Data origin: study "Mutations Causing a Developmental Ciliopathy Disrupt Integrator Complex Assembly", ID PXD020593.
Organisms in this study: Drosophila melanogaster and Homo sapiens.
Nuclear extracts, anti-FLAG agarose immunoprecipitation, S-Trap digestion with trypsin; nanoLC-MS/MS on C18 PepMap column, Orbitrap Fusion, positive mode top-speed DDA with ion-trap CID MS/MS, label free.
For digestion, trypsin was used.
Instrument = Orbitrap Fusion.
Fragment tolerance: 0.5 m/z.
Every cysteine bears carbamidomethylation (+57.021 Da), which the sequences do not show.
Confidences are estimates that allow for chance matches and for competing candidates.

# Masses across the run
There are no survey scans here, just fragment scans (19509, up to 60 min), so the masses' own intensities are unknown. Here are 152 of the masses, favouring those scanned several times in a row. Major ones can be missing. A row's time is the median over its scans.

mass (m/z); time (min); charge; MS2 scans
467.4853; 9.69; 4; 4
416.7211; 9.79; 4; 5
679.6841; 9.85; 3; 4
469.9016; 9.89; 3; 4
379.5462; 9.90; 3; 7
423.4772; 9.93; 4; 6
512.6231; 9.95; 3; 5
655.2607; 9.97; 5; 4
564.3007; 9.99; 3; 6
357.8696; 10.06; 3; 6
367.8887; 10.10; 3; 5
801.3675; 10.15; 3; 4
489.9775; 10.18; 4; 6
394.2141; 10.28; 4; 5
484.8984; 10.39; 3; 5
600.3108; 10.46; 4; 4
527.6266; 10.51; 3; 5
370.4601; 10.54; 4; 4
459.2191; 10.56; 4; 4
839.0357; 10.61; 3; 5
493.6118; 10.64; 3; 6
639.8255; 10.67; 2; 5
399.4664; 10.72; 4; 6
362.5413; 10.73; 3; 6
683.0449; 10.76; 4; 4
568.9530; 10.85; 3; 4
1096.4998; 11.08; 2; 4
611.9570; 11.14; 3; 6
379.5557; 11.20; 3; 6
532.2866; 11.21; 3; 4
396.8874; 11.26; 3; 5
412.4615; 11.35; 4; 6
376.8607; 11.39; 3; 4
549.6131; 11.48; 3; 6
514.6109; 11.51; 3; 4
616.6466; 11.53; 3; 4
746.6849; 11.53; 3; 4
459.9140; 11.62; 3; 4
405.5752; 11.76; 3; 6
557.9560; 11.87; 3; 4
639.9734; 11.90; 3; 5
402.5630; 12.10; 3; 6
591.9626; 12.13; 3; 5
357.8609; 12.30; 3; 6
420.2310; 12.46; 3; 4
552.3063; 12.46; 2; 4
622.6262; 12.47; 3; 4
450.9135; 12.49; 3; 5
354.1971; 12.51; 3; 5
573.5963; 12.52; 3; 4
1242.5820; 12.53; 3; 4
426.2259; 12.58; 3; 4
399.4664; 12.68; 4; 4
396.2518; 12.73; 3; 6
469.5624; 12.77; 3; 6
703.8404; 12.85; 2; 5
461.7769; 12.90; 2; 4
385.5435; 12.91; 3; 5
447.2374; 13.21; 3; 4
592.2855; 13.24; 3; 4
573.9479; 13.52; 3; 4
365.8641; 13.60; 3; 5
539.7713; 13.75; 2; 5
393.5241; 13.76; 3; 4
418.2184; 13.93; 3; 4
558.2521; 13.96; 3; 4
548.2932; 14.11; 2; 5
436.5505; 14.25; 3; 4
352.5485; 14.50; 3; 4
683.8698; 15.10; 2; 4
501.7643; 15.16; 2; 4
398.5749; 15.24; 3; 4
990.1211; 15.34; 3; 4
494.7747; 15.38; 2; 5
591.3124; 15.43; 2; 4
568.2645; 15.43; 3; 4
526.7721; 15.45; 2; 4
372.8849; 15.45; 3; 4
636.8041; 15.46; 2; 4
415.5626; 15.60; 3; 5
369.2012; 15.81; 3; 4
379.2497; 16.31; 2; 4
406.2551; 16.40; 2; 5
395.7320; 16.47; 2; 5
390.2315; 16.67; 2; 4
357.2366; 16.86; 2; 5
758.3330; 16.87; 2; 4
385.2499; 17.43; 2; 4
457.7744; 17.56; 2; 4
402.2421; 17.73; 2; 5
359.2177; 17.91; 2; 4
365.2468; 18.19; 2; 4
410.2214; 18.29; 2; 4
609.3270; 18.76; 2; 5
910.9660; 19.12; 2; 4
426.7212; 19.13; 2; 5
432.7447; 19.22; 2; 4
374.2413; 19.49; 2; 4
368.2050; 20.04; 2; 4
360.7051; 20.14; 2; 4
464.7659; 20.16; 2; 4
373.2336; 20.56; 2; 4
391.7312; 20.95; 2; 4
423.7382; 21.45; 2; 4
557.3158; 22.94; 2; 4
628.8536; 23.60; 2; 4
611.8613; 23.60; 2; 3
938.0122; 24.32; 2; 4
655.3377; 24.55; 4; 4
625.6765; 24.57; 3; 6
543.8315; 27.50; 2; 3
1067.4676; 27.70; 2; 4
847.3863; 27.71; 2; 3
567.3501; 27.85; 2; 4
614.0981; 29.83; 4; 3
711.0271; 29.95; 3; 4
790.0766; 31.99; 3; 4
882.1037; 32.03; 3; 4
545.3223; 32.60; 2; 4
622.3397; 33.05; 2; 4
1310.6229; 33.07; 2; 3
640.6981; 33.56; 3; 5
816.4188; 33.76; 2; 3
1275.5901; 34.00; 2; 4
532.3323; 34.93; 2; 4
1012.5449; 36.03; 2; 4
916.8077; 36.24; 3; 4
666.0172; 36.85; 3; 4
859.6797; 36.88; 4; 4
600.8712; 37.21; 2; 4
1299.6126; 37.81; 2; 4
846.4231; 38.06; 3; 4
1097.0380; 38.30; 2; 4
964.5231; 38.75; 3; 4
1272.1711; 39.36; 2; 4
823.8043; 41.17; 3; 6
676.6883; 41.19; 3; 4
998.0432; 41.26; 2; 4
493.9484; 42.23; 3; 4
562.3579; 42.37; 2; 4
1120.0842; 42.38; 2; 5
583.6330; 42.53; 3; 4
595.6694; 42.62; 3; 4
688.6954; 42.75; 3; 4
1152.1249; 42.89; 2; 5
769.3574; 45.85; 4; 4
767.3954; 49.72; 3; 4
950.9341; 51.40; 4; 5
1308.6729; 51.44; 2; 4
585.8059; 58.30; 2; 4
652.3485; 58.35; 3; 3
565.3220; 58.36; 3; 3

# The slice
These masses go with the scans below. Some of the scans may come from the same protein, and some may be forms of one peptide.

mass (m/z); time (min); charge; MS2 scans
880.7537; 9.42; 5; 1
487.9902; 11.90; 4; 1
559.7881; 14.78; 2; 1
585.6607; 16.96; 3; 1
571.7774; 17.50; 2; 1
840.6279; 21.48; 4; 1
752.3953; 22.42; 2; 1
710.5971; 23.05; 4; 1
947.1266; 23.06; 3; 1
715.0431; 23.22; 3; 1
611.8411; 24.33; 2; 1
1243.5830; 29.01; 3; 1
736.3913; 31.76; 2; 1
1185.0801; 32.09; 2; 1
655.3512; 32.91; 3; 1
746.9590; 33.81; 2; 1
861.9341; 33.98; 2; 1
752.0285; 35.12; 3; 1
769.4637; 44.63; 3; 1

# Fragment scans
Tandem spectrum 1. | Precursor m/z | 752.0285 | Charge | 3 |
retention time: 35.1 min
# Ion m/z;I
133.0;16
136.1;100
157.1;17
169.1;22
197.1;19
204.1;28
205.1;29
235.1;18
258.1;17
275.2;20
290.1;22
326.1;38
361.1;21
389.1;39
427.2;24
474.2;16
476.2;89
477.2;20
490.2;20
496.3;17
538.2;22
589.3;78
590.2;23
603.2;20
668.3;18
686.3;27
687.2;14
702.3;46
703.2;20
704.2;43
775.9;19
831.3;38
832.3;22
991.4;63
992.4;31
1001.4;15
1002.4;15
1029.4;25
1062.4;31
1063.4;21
Interpreted peaks:
* 204.1 = y2 +GK
* 275.2 = y3 +A
* 389.1 = y4 +N
* 476.2 = y5 +S
* 589.3 = y6 +I
* 702.3 = y7 +I
* 831.3 = y8 +E
* 991.4 = y9 +C
* 496.3 = y9^2
* 1062.4 = y10 +A
* 775.9 = y14^2
* 361.1 = b3 +TMQ
* 490.2 = b4 +E
* 603.2 = b5 +L
* 704.2 = b6 +T
* 1029.4 = b9 +PVE
* 258.1 = y3-17
* 1002.4 = y18-18^2
* 686.3 = b6-18
* 136.1 = Y immonium
* 477.2 = y5+i
* 590.2 = y6+i
* 703.2 = y7+i
* 832.3 = y8+i
* 992.4 = y9+i
* 1063.4 = y10+i
Peptide: TMQELTPVEYACEIISNAGK
Assignment confidence: 99%
Protein: Sponge, isoform E (spg, Q9VAS8, Drosophila melanogaster)

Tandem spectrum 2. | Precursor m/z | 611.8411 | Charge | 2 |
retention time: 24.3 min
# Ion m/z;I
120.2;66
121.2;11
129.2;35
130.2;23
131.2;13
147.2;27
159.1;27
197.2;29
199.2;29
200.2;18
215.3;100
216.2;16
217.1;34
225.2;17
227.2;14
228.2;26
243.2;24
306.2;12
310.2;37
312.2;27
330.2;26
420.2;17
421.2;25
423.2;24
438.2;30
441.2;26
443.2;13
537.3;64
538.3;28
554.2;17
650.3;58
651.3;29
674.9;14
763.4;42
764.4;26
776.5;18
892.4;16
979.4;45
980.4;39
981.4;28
Interpreted peaks:
* 147.2 = y1 +K
* 310.2 = y2 +Y
* 438.2 = y3 +Q
* 537.3 = y4 +V
* 650.3 = y5 +I
* 763.4 = y6 +L
* 892.4 = y7 +E
* 979.4 = y8 +S
* 243.2 = b2 +EL
* 330.2 = b3 +S
* 129.2 = y1-18
* 420.2 = y3-18
* 421.2 = y3-17
* 225.2 = b2-18
* 312.2 = b3-18
* 441.2 = b4-18
* 554.2 = b5-18
* 215.3 = a2
* 538.3 = y4+i
* 651.3 = y5+i
* 764.4 = y6+i
Peptide: ELSELIVQYK isolated at M+1
Assignment confidence: 99%
Protein: Sponge, isoform E (spg, Q9VAS8, Drosophila melanogaster)

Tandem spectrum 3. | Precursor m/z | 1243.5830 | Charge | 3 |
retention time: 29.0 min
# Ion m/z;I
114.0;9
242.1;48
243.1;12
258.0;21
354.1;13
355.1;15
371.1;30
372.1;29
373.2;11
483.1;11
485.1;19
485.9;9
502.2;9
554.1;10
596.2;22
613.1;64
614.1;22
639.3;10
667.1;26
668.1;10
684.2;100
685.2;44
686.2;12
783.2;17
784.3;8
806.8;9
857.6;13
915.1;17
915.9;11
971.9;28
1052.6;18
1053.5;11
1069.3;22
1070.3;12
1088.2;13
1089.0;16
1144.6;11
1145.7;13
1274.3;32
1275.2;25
Interpreted peaks:
* 373.2 = y3 +ILK
* 806.8 = y13^2
* 857.6 = y14^2 +T
* 915.1 = y15^2 +D
* 971.9 = y16^2 +L
* 1089.0 = y18^2 +AY
* 1145.7 = y19^2 +N
* 1274.3 = y21^2 +PC
* 114.0 = b1 +[+42.0106]-A
* 371.1 = b3 +QE
* 485.1 = b4 +N
* 613.1 = b5 +Q
* 684.2 = b6 +A
* 783.2 = b7 +V
* 1069.3 = b10 +DNG
* 355.1 = y3-18
* 354.1 = b3-17
* 596.2 = b5-17
* 667.1 = b6-17
* 242.1 = b2 or y2-18
* 614.1 = b5+i
* 668.1 = b6-17+i
* 685.2 = b6+i
* 784.3 = b7+i
* 1070.3 = b10+i
Peptide: [+42.0106]-AQENQAVDNGLPCNAYLDTSLREDENMQHILK
Assignment confidence: 99%
Protein: Nuclear nucleic acid-binding protein C1D (Rrp47, Q9VXL4, Drosophila melanogaster)

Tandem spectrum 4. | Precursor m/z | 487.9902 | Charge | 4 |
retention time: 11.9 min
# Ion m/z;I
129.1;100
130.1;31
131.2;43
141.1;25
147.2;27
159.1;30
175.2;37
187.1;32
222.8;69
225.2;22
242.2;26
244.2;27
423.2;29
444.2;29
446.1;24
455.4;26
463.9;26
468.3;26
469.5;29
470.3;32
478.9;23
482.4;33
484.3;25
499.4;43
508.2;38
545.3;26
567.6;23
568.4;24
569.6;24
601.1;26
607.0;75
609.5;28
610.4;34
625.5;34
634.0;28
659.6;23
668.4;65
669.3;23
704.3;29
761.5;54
Interpreted peaks:
* 175.2 = y1 +R
* 444.2 = y3 +LR
* 222.8 = y3^2
* 499.4 = y8^2
* 668.4 = y11^2 +SNH
* 446.1 = y11^3
* 704.3 = y12^2 +A
* 761.5 = y13^2 +D
* 508.2 = y13^3
* 242.2 = b2 +LQ
* 225.2 = b2-17
* 463.9 = y7^2 or y12-18^3
Peptide: LQGEDASNHAVMHDLRR
Assignment confidence: 99%
Protein: Nuclear nucleic acid-binding protein C1D (Rrp47, Q9VXL4, Drosophila melanogaster)

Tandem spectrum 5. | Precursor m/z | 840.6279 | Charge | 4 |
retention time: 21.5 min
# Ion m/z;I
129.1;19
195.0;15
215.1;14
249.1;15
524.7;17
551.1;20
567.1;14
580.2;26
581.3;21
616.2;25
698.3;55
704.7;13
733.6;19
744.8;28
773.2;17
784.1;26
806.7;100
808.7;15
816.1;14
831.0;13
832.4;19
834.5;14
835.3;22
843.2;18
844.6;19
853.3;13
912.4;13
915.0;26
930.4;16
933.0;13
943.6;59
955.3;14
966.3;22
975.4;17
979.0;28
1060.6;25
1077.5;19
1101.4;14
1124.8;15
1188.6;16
Interpreted peaks: none
Peptide: unknown

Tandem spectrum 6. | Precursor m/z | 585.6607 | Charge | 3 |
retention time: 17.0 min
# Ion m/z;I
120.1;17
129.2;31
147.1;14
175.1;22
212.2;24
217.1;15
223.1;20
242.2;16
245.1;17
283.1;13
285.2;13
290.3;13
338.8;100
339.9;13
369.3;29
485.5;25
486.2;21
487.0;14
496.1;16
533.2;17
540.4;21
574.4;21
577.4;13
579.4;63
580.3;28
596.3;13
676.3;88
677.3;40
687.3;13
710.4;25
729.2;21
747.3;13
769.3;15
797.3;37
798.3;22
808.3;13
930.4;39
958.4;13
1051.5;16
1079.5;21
Interpreted peaks:
* 175.1 = y1 +R
* 369.3 = y3 +PP
* 579.4 = y5 +PL
* 290.3 = y5^2
* 676.3 = y6 +P
* 338.8 = y6^2
* 747.3 = y7 +A
* 958.4 = y9 +PN
* 687.3 = y13^2
* 285.2 = b2 +RQ
* 596.3 = b5 +PTL
* 710.4 = b6 +N
* 797.3 = b7 +S
* 1079.5 = b10 +PNA
* 540.4 = b10^2
* 129.2 = a1
* 769.3 = a7
* 677.3 = y6+i
* 798.3 = b7+i
Peptide: RQPTLNSPNAPPLPPR
Assignment confidence: 99%
Protein: Sponge, isoform E (spg, Q9VAS8, Drosophila melanogaster)

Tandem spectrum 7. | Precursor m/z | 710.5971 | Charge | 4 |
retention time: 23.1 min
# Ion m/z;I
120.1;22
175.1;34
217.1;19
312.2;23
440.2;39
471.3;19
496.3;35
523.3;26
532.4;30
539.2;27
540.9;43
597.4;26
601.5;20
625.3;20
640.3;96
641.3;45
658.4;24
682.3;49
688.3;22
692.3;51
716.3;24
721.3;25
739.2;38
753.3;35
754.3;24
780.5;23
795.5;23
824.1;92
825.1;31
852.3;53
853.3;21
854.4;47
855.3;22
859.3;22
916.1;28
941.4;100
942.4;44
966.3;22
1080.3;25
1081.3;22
Interpreted peaks:
* 175.1 = y1 +R
* 312.2 = y2 +H
* 440.2 = y3 +Q
* 539.2 = y4 +V
* 640.3 = y5 +T
* 753.3 = y6 +I
* 854.4 = y7 +T
* 941.4 = y8 +S
* 471.3 = y8^2
* 658.4 = y12^2
* 716.3 = y13^2 +D
* 780.5 = y14^2 +E
* 824.1 = y15^2 +S
* 739.2 = b6
* 852.3 = b7 +L
* 966.3 = b8 +N
* 1080.3 = b9 +N
* 540.9 = b9^2
* 597.4 = b10^2 +L
* 721.3 = b6-18
* 625.3 = b5 or y17^3
* 641.3 = y5+i
* 853.3 = b7+i
* 855.3 = y7+i
* 942.4 = y8+i
Peptide: ELNHMNLNNLSEDSSSISTITVQHR
Assignment confidence: 99%
Protein: Sponge, isoform E (spg, Q9VAS8, Drosophila melanogaster)

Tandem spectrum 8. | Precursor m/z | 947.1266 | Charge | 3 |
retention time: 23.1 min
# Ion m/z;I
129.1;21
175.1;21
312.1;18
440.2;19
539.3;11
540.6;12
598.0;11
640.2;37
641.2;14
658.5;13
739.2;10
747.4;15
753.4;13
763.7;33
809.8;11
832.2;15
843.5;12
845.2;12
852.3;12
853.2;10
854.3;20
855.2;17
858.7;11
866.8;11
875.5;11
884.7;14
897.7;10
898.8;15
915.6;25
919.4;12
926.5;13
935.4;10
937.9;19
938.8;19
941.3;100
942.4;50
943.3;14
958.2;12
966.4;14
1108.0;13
The same neutral mass as scan 7, at another charge and at about the same time. Recurring here: scan 7's y1, y2, y3, y4, y5, y6, y7 and y12^2.
Interpreted peaks:
* 175.1 = y1 +R
* 312.1 = y2 +H
* 440.2 = y3 +Q
* 539.3 = y4 +V
* 640.2 = y5 +T
* 753.4 = y6 +I
* 854.3 = y7 +T
* 658.5 = y12^2
* 937.9 = y17^2
* 1108.0 = y20^2 +NLN
* 739.2 = b6
* 852.3 = b7 +L
* 966.4 = b8 +N
* 540.6 = b9^2 +N
* 641.2 = y5+i
Peptide: ELNHMNLNNLSEDSSSISTITVQHR
Assignment confidence: 99%
Protein: Sponge, isoform E (spg, Q9VAS8, Drosophila melanogaster)

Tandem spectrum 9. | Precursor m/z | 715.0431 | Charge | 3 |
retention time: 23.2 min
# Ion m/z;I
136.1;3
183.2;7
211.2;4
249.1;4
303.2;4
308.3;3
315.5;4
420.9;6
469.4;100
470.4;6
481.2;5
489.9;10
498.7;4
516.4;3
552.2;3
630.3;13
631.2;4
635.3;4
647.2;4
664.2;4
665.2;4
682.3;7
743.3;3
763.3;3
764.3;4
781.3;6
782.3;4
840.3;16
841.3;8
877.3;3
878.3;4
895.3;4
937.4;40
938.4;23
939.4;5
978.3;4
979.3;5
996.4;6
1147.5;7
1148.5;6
Interpreted peaks:
* 303.2 = y2 +QR
* 630.3 = y5 +PTE
* 743.3 = y6 +L
* 840.3 = y7 +P
* 937.4 = y8 +P
* 469.4 = y8^2
* 1147.5 = y10 +PL
* 682.3 = b6
* 781.3 = b7 +V
* 895.3 = b8 +N
* 996.4 = b9 +T
* 498.7 = b9^2
* 249.1 = b2-17
* 552.2 = b5-17
* 664.2 = b6-18
* 763.3 = b7-18
* 764.3 = b7-17
* 877.3 = b8-18
* 878.3 = b8-17
* 489.9 = b9-18^2
* 631.2 = y5+i
* 782.3 = b7+i
* 841.3 = y7+i
* 938.4 = y8+i
Peptide: QHSESIVNTPLPPLPTEQR
Assignment confidence: 99%
Protein: Sponge, isoform E (spg, Q9VAS8, Drosophila melanogaster)

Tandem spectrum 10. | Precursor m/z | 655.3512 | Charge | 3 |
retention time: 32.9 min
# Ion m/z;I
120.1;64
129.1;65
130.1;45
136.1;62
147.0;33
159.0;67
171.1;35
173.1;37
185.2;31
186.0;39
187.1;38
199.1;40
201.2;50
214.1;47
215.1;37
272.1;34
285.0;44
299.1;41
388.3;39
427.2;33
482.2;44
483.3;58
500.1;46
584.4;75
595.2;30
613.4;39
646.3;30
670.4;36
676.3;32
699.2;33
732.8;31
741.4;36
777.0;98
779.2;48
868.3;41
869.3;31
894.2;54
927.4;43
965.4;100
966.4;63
Interpreted peaks:
* 147.0 = y1 +K
* 388.3 = y3 +KL
* 779.2 = y6 +DEF
* 894.2 = y7 +D
* 965.4 = y8 +A
* 483.3 = y8^2
* 676.3 = y11^2 +WSI
* 732.8 = y12^2 +L
* 199.1 = b2 +TP
* 613.4 = b6
* 129.1 = y1-18
* 595.2 = b6-18
* 171.1 = a2
* 272.1 = a3
* 500.1 = b5 or b9^2
* 120.1 = F immonium
* 159.0 = W immonium
* 966.4 = y8+i
Peptide: TPTSILWSIADDEFKLK
Assignment confidence: 99%
Protein: Protein mahjong (mahj, Q9W2F2, Drosophila melanogaster)

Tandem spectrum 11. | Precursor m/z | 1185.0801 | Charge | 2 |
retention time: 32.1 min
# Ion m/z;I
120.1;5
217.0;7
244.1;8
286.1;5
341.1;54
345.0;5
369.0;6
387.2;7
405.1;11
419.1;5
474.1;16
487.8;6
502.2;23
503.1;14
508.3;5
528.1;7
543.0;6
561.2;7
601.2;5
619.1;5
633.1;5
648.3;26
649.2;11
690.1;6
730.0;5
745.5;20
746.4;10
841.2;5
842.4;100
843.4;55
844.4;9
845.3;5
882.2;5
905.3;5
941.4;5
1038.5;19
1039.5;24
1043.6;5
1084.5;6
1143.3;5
Interpreted peaks:
* 244.1 = y2 +PK
* 341.1 = y3 +P
* 648.3 = y6 +PPI
* 745.5 = y7 +P
* 842.4 = y8 +P
* 941.4 = y9 +V
* 1038.5 = y10 +P
* 217.0 = b2 +ES
* 405.1 = b4 +ST
* 841.2 = b8
* 286.1 = b3-18
* 387.2 = b4-18
* 474.1 = b5-18
* 561.2 = b6-18
* 120.1 = F immonium
* 649.2 = y6+i
* 746.4 = y7+i
* 843.4 = y8+i
Peptide: ESSTSSFDVEDFPVPPPPIPPK
Assignment confidence: 90%
Protein: Sponge, isoform E (spg, Q9VAS8, Drosophila melanogaster)

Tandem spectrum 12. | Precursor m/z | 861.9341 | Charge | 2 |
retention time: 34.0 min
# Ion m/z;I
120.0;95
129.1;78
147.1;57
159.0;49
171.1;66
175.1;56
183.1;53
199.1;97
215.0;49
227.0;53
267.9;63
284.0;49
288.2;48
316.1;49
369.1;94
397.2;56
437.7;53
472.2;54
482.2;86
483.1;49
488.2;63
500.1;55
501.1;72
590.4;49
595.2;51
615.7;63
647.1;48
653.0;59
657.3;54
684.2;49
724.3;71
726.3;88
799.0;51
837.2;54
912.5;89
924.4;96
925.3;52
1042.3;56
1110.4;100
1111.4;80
Relative to scan 10, this peptide measures about 241.18 Da lighter. Recurring here: scan 10's b2 and y1. Shifted by that mass: scan 10's y7 to 653.0 (y5 here), y8 to 724.3 (y6 here).
Interpreted peaks:
* 147.1 = y1 +K
* 653.0 = y5
* 724.3 = y6 +A
* 837.2 = y7 +I
* 924.4 = y8 +S
* 1110.4 = y9 +W
* 199.1 = b2 +TP
* 500.1 = b5 +TSI
* 129.1 = y1-18
* 369.1 = b4-18
* 482.2 = b5-18
* 595.2 = b6-18
* 171.1 = a2
* 120.0 = F immonium
* 159.0 = W immonium
* 925.3 = y8+i
* 1111.4 = y9+i
Peptide: TPTSILWSIADDEFK
Assignment confidence: 99%
Protein: Protein mahjong (mahj, Q9W2F2, Drosophila melanogaster)

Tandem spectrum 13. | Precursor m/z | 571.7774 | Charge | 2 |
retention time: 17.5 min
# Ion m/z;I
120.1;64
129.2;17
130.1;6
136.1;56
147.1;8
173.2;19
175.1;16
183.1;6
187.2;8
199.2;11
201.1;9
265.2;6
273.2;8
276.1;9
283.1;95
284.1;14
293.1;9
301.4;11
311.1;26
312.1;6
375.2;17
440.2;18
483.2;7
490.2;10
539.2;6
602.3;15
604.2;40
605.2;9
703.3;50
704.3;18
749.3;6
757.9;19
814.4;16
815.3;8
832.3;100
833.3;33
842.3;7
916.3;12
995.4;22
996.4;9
Interpreted peaks:
* 175.1 = y1 +R
* 276.1 = y2 +T
* 375.2 = y3 +V
* 490.2 = y4 +D
* 604.2 = y5 +N
* 703.3 = y6 +V
* 832.3 = y7 +E
* 995.4 = y8 +Y
* 311.1 = b2 +FY
* 440.2 = b3 +E
* 539.2 = b4 +V
* 814.4 = y7-18
* 293.1 = b2-18
* 283.1 = a2
* 136.1 = Y immonium
* 605.2 = y5+i
* 704.3 = y6+i
* 833.3 = y7+i
* 996.4 = y8+i
Peptide: FYEVNDVTR
Assignment confidence: 99%
Protein: Sponge, isoform E (spg, Q9VAS8, Drosophila melanogaster)

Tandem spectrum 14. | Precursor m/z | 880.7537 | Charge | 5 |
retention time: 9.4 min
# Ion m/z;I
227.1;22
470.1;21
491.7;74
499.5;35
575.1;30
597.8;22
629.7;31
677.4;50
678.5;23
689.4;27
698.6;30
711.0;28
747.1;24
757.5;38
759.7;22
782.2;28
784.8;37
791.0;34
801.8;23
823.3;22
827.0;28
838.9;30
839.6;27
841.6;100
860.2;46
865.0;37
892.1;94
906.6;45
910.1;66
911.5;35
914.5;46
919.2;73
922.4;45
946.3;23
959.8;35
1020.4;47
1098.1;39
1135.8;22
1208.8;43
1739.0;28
Interpreted peaks: none
Peptide: unidentified

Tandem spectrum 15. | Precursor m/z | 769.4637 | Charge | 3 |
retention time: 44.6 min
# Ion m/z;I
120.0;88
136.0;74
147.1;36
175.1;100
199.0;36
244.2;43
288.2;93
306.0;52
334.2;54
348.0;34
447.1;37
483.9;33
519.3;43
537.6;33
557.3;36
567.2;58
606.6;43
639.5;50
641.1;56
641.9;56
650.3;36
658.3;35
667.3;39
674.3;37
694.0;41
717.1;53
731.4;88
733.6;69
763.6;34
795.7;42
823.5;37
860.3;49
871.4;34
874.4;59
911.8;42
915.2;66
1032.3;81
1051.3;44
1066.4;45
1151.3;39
Interpreted peaks: none
Peptide: no peptide assigned

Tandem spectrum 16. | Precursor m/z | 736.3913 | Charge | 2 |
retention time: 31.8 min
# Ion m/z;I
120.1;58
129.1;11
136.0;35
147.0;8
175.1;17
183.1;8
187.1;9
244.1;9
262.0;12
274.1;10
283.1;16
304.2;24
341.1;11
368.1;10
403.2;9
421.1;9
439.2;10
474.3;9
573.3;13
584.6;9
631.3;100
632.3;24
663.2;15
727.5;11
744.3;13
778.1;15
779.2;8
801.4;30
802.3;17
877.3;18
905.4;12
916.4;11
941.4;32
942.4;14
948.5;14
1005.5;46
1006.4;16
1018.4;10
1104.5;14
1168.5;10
Interpreted peaks:
* 175.1 = y1 +R
* 274.1 = y2 +V
* 421.1 = y3 +F
* 631.3 = y5 +PL
* 744.3 = y6 +L
* 801.4 = y7 +G
* 948.5 = y8 +M[+15.9949]
* 1005.5 = y9 +G
* 1168.5 = y10 +Y
* 304.2 = b3 +VGF
* 403.2 = y3-18
* 129.1 = a2
* 439.2 = a4
* 727.5 = precursor-18^2
* 120.1 = F immonium
* 136.0 = Y immonium
* 632.3 = y5+i
* 802.3 = y7+i
* 1006.4 = y9+i
Peptide: VGFYGM[+15.9949]GLPLFVR
Assignment confidence: 99%
Protein: Sponge, isoform E (spg, Q9VAS8, Drosophila melanogaster)

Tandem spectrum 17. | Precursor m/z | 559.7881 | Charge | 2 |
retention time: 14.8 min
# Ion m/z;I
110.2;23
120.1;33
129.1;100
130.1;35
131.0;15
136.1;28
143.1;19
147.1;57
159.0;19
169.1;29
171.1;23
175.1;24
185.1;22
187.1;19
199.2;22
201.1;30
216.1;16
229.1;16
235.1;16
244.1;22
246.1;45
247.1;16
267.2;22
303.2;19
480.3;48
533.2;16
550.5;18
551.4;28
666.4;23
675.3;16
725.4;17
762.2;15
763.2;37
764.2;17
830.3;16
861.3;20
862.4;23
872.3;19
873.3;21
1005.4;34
Interpreted peaks:
* 147.1 = y1 +K
* 246.1 = y2 +V
* 861.3 = y8
* 1005.4 = y10 +GS
* 171.1 = b2 +IG
* 873.3 = b9
* 129.1 = y1-18
* 229.1 = y2-17
* 143.1 = a2
Peptide: IGSGTDNIDVK
Assignment confidence: 80%
Protein: C-terminal-binding protein (CtBP, O46036, Drosophila melanogaster), if the peptide is right

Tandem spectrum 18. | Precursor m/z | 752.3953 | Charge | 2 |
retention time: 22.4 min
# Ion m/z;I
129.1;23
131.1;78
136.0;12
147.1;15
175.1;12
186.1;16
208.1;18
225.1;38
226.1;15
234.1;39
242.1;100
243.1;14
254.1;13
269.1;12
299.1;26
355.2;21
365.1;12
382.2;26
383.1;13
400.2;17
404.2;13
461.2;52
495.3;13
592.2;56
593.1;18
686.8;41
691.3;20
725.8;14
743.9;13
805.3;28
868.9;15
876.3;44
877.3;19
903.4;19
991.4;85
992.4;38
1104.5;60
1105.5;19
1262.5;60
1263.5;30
Interpreted peaks:
* 147.1 = y1 +K
* 234.1 = y2 +S
* 404.2 = y4 +GI
* 461.2 = y5 +G
* 592.2 = y6 +M
* 691.3 = y7 +V
* 805.3 = y8 +N
* 876.3 = y9 +A
* 991.4 = y10 +D
* 1104.5 = y11 +I
* 1262.5 = y13 +GT
* 242.1 = b2 +LQ
* 299.1 = b3 +G
* 400.2 = b4 +T
* 129.1 = y1-18
* 225.1 = b2-17
* 382.2 = b4-18
* 495.3 = b5-18
* 593.1 = y6+i
* 877.3 = y9+i
* 992.4 = y10+i
* 1105.5 = y11+i
* 1263.5 = y13+i
Peptide: LQGTIDANVMGGISK
Assignment confidence: 99%
Protein: Sponge, isoform E (spg, Q9VAS8, Drosophila melanogaster)

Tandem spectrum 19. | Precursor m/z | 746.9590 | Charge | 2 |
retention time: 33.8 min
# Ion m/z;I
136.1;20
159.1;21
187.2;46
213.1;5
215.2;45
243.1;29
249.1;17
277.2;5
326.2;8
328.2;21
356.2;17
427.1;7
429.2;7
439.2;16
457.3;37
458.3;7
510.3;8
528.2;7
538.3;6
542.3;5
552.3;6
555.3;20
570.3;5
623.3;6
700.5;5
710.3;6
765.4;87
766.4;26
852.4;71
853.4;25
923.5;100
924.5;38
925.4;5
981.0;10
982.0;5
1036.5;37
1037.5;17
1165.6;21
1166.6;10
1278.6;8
Interpreted peaks:
* 458.3 = y4
* 555.3 = y5 +P
* 765.4 = y7 +PL
* 852.4 = y8 +S
* 923.5 = y9 +A
* 1036.5 = y10 +I
* 1165.6 = y11 +E
* 1278.6 = y12 +L
* 215.2 = b2 +TI
* 328.2 = b3 +L
* 457.3 = b4 +E
* 570.3 = b5 +I
* 538.3 = y5-17
* 439.2 = b4-18
* 552.3 = b5-18
* 623.3 = b6-18
* 710.3 = b7-18
* 187.2 = a2
* 429.2 = a4
* 542.3 = a5
* 700.5 = a7
* 510.3 = y10-18^2 or y10-17^2
* 766.4 = y7+i
* 853.4 = y8+i
* 924.5 = y9+i
* 1037.5 = y10+i
* 1166.6 = y11+i
Peptide: TILEIASPLPGILR
Assignment confidence: 99%
Protein: Sponge, isoform E (spg, Q9VAS8, Drosophila melanogaster)

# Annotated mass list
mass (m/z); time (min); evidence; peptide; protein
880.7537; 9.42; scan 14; unknown; -
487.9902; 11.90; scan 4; LQGEDASNHAVMHDLRR; Rrp47
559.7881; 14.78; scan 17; IGSGTDNIDVK (uncertain); CtBP, if the peptide is right
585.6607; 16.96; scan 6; RQPTLNSPNAPPLPPR; spg
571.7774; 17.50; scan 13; FYEVNDVTR; spg
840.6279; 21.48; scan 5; unknown; -
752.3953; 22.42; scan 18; LQGTIDANVMGGISK; spg
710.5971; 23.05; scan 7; ELNHMNLNNLSEDSSSISTITVQHR; spg
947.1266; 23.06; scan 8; ELNHMNLNNLSEDSSSISTITVQHR; spg
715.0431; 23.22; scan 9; QHSESIVNTPLPPLPTEQR; spg
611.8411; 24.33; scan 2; ELSELIVQYK isolated at M+1; spg
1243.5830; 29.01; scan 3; [+42.0106]-AQENQAVDNGLPCNAYLDTSLREDENMQHILK; Rrp47
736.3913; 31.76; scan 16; VGFYGM[+15.9949]GLPLFVR; spg
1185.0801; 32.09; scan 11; ESSTSSFDVEDFPVPPPPIPPK; spg
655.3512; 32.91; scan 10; TPTSILWSIADDEFKLK; mahj
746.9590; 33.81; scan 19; TILEIASPLPGILR; spg
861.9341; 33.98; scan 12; TPTSILWSIADDEFK; mahj
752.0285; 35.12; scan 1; TMQELTPVEYACEIISNAGK; spg
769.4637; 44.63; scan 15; unknown; -

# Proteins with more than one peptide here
- Scans 1, 2, 6, 7, 8, 9, 11, 13, 16, 18 and 19: 10 peptides of Sponge, isoform E (spg, Q9VAS8, Drosophila melanogaster). These scans cover residues 1339-1351, 1428-1436, 1462-1475, 1483-1512, 1526-1540, 1619-1637, 1723-1738, 1828-1852 and 1877-1898 of its 2187 residues.
- Scans 3 and 4: 2 peptides of Nuclear nucleic acid-binding protein C1D (Rrp47, Q9VXL4, Drosophila melanogaster). These scans cover residues 2-33 and 84-100 of its 159 residues.
- Scans 10 and 12: 2 peptides of Protein mahjong (mahj, Q9W2F2, Drosophila melanogaster). These scans cover residues 1218-1234 of its 1544 residues.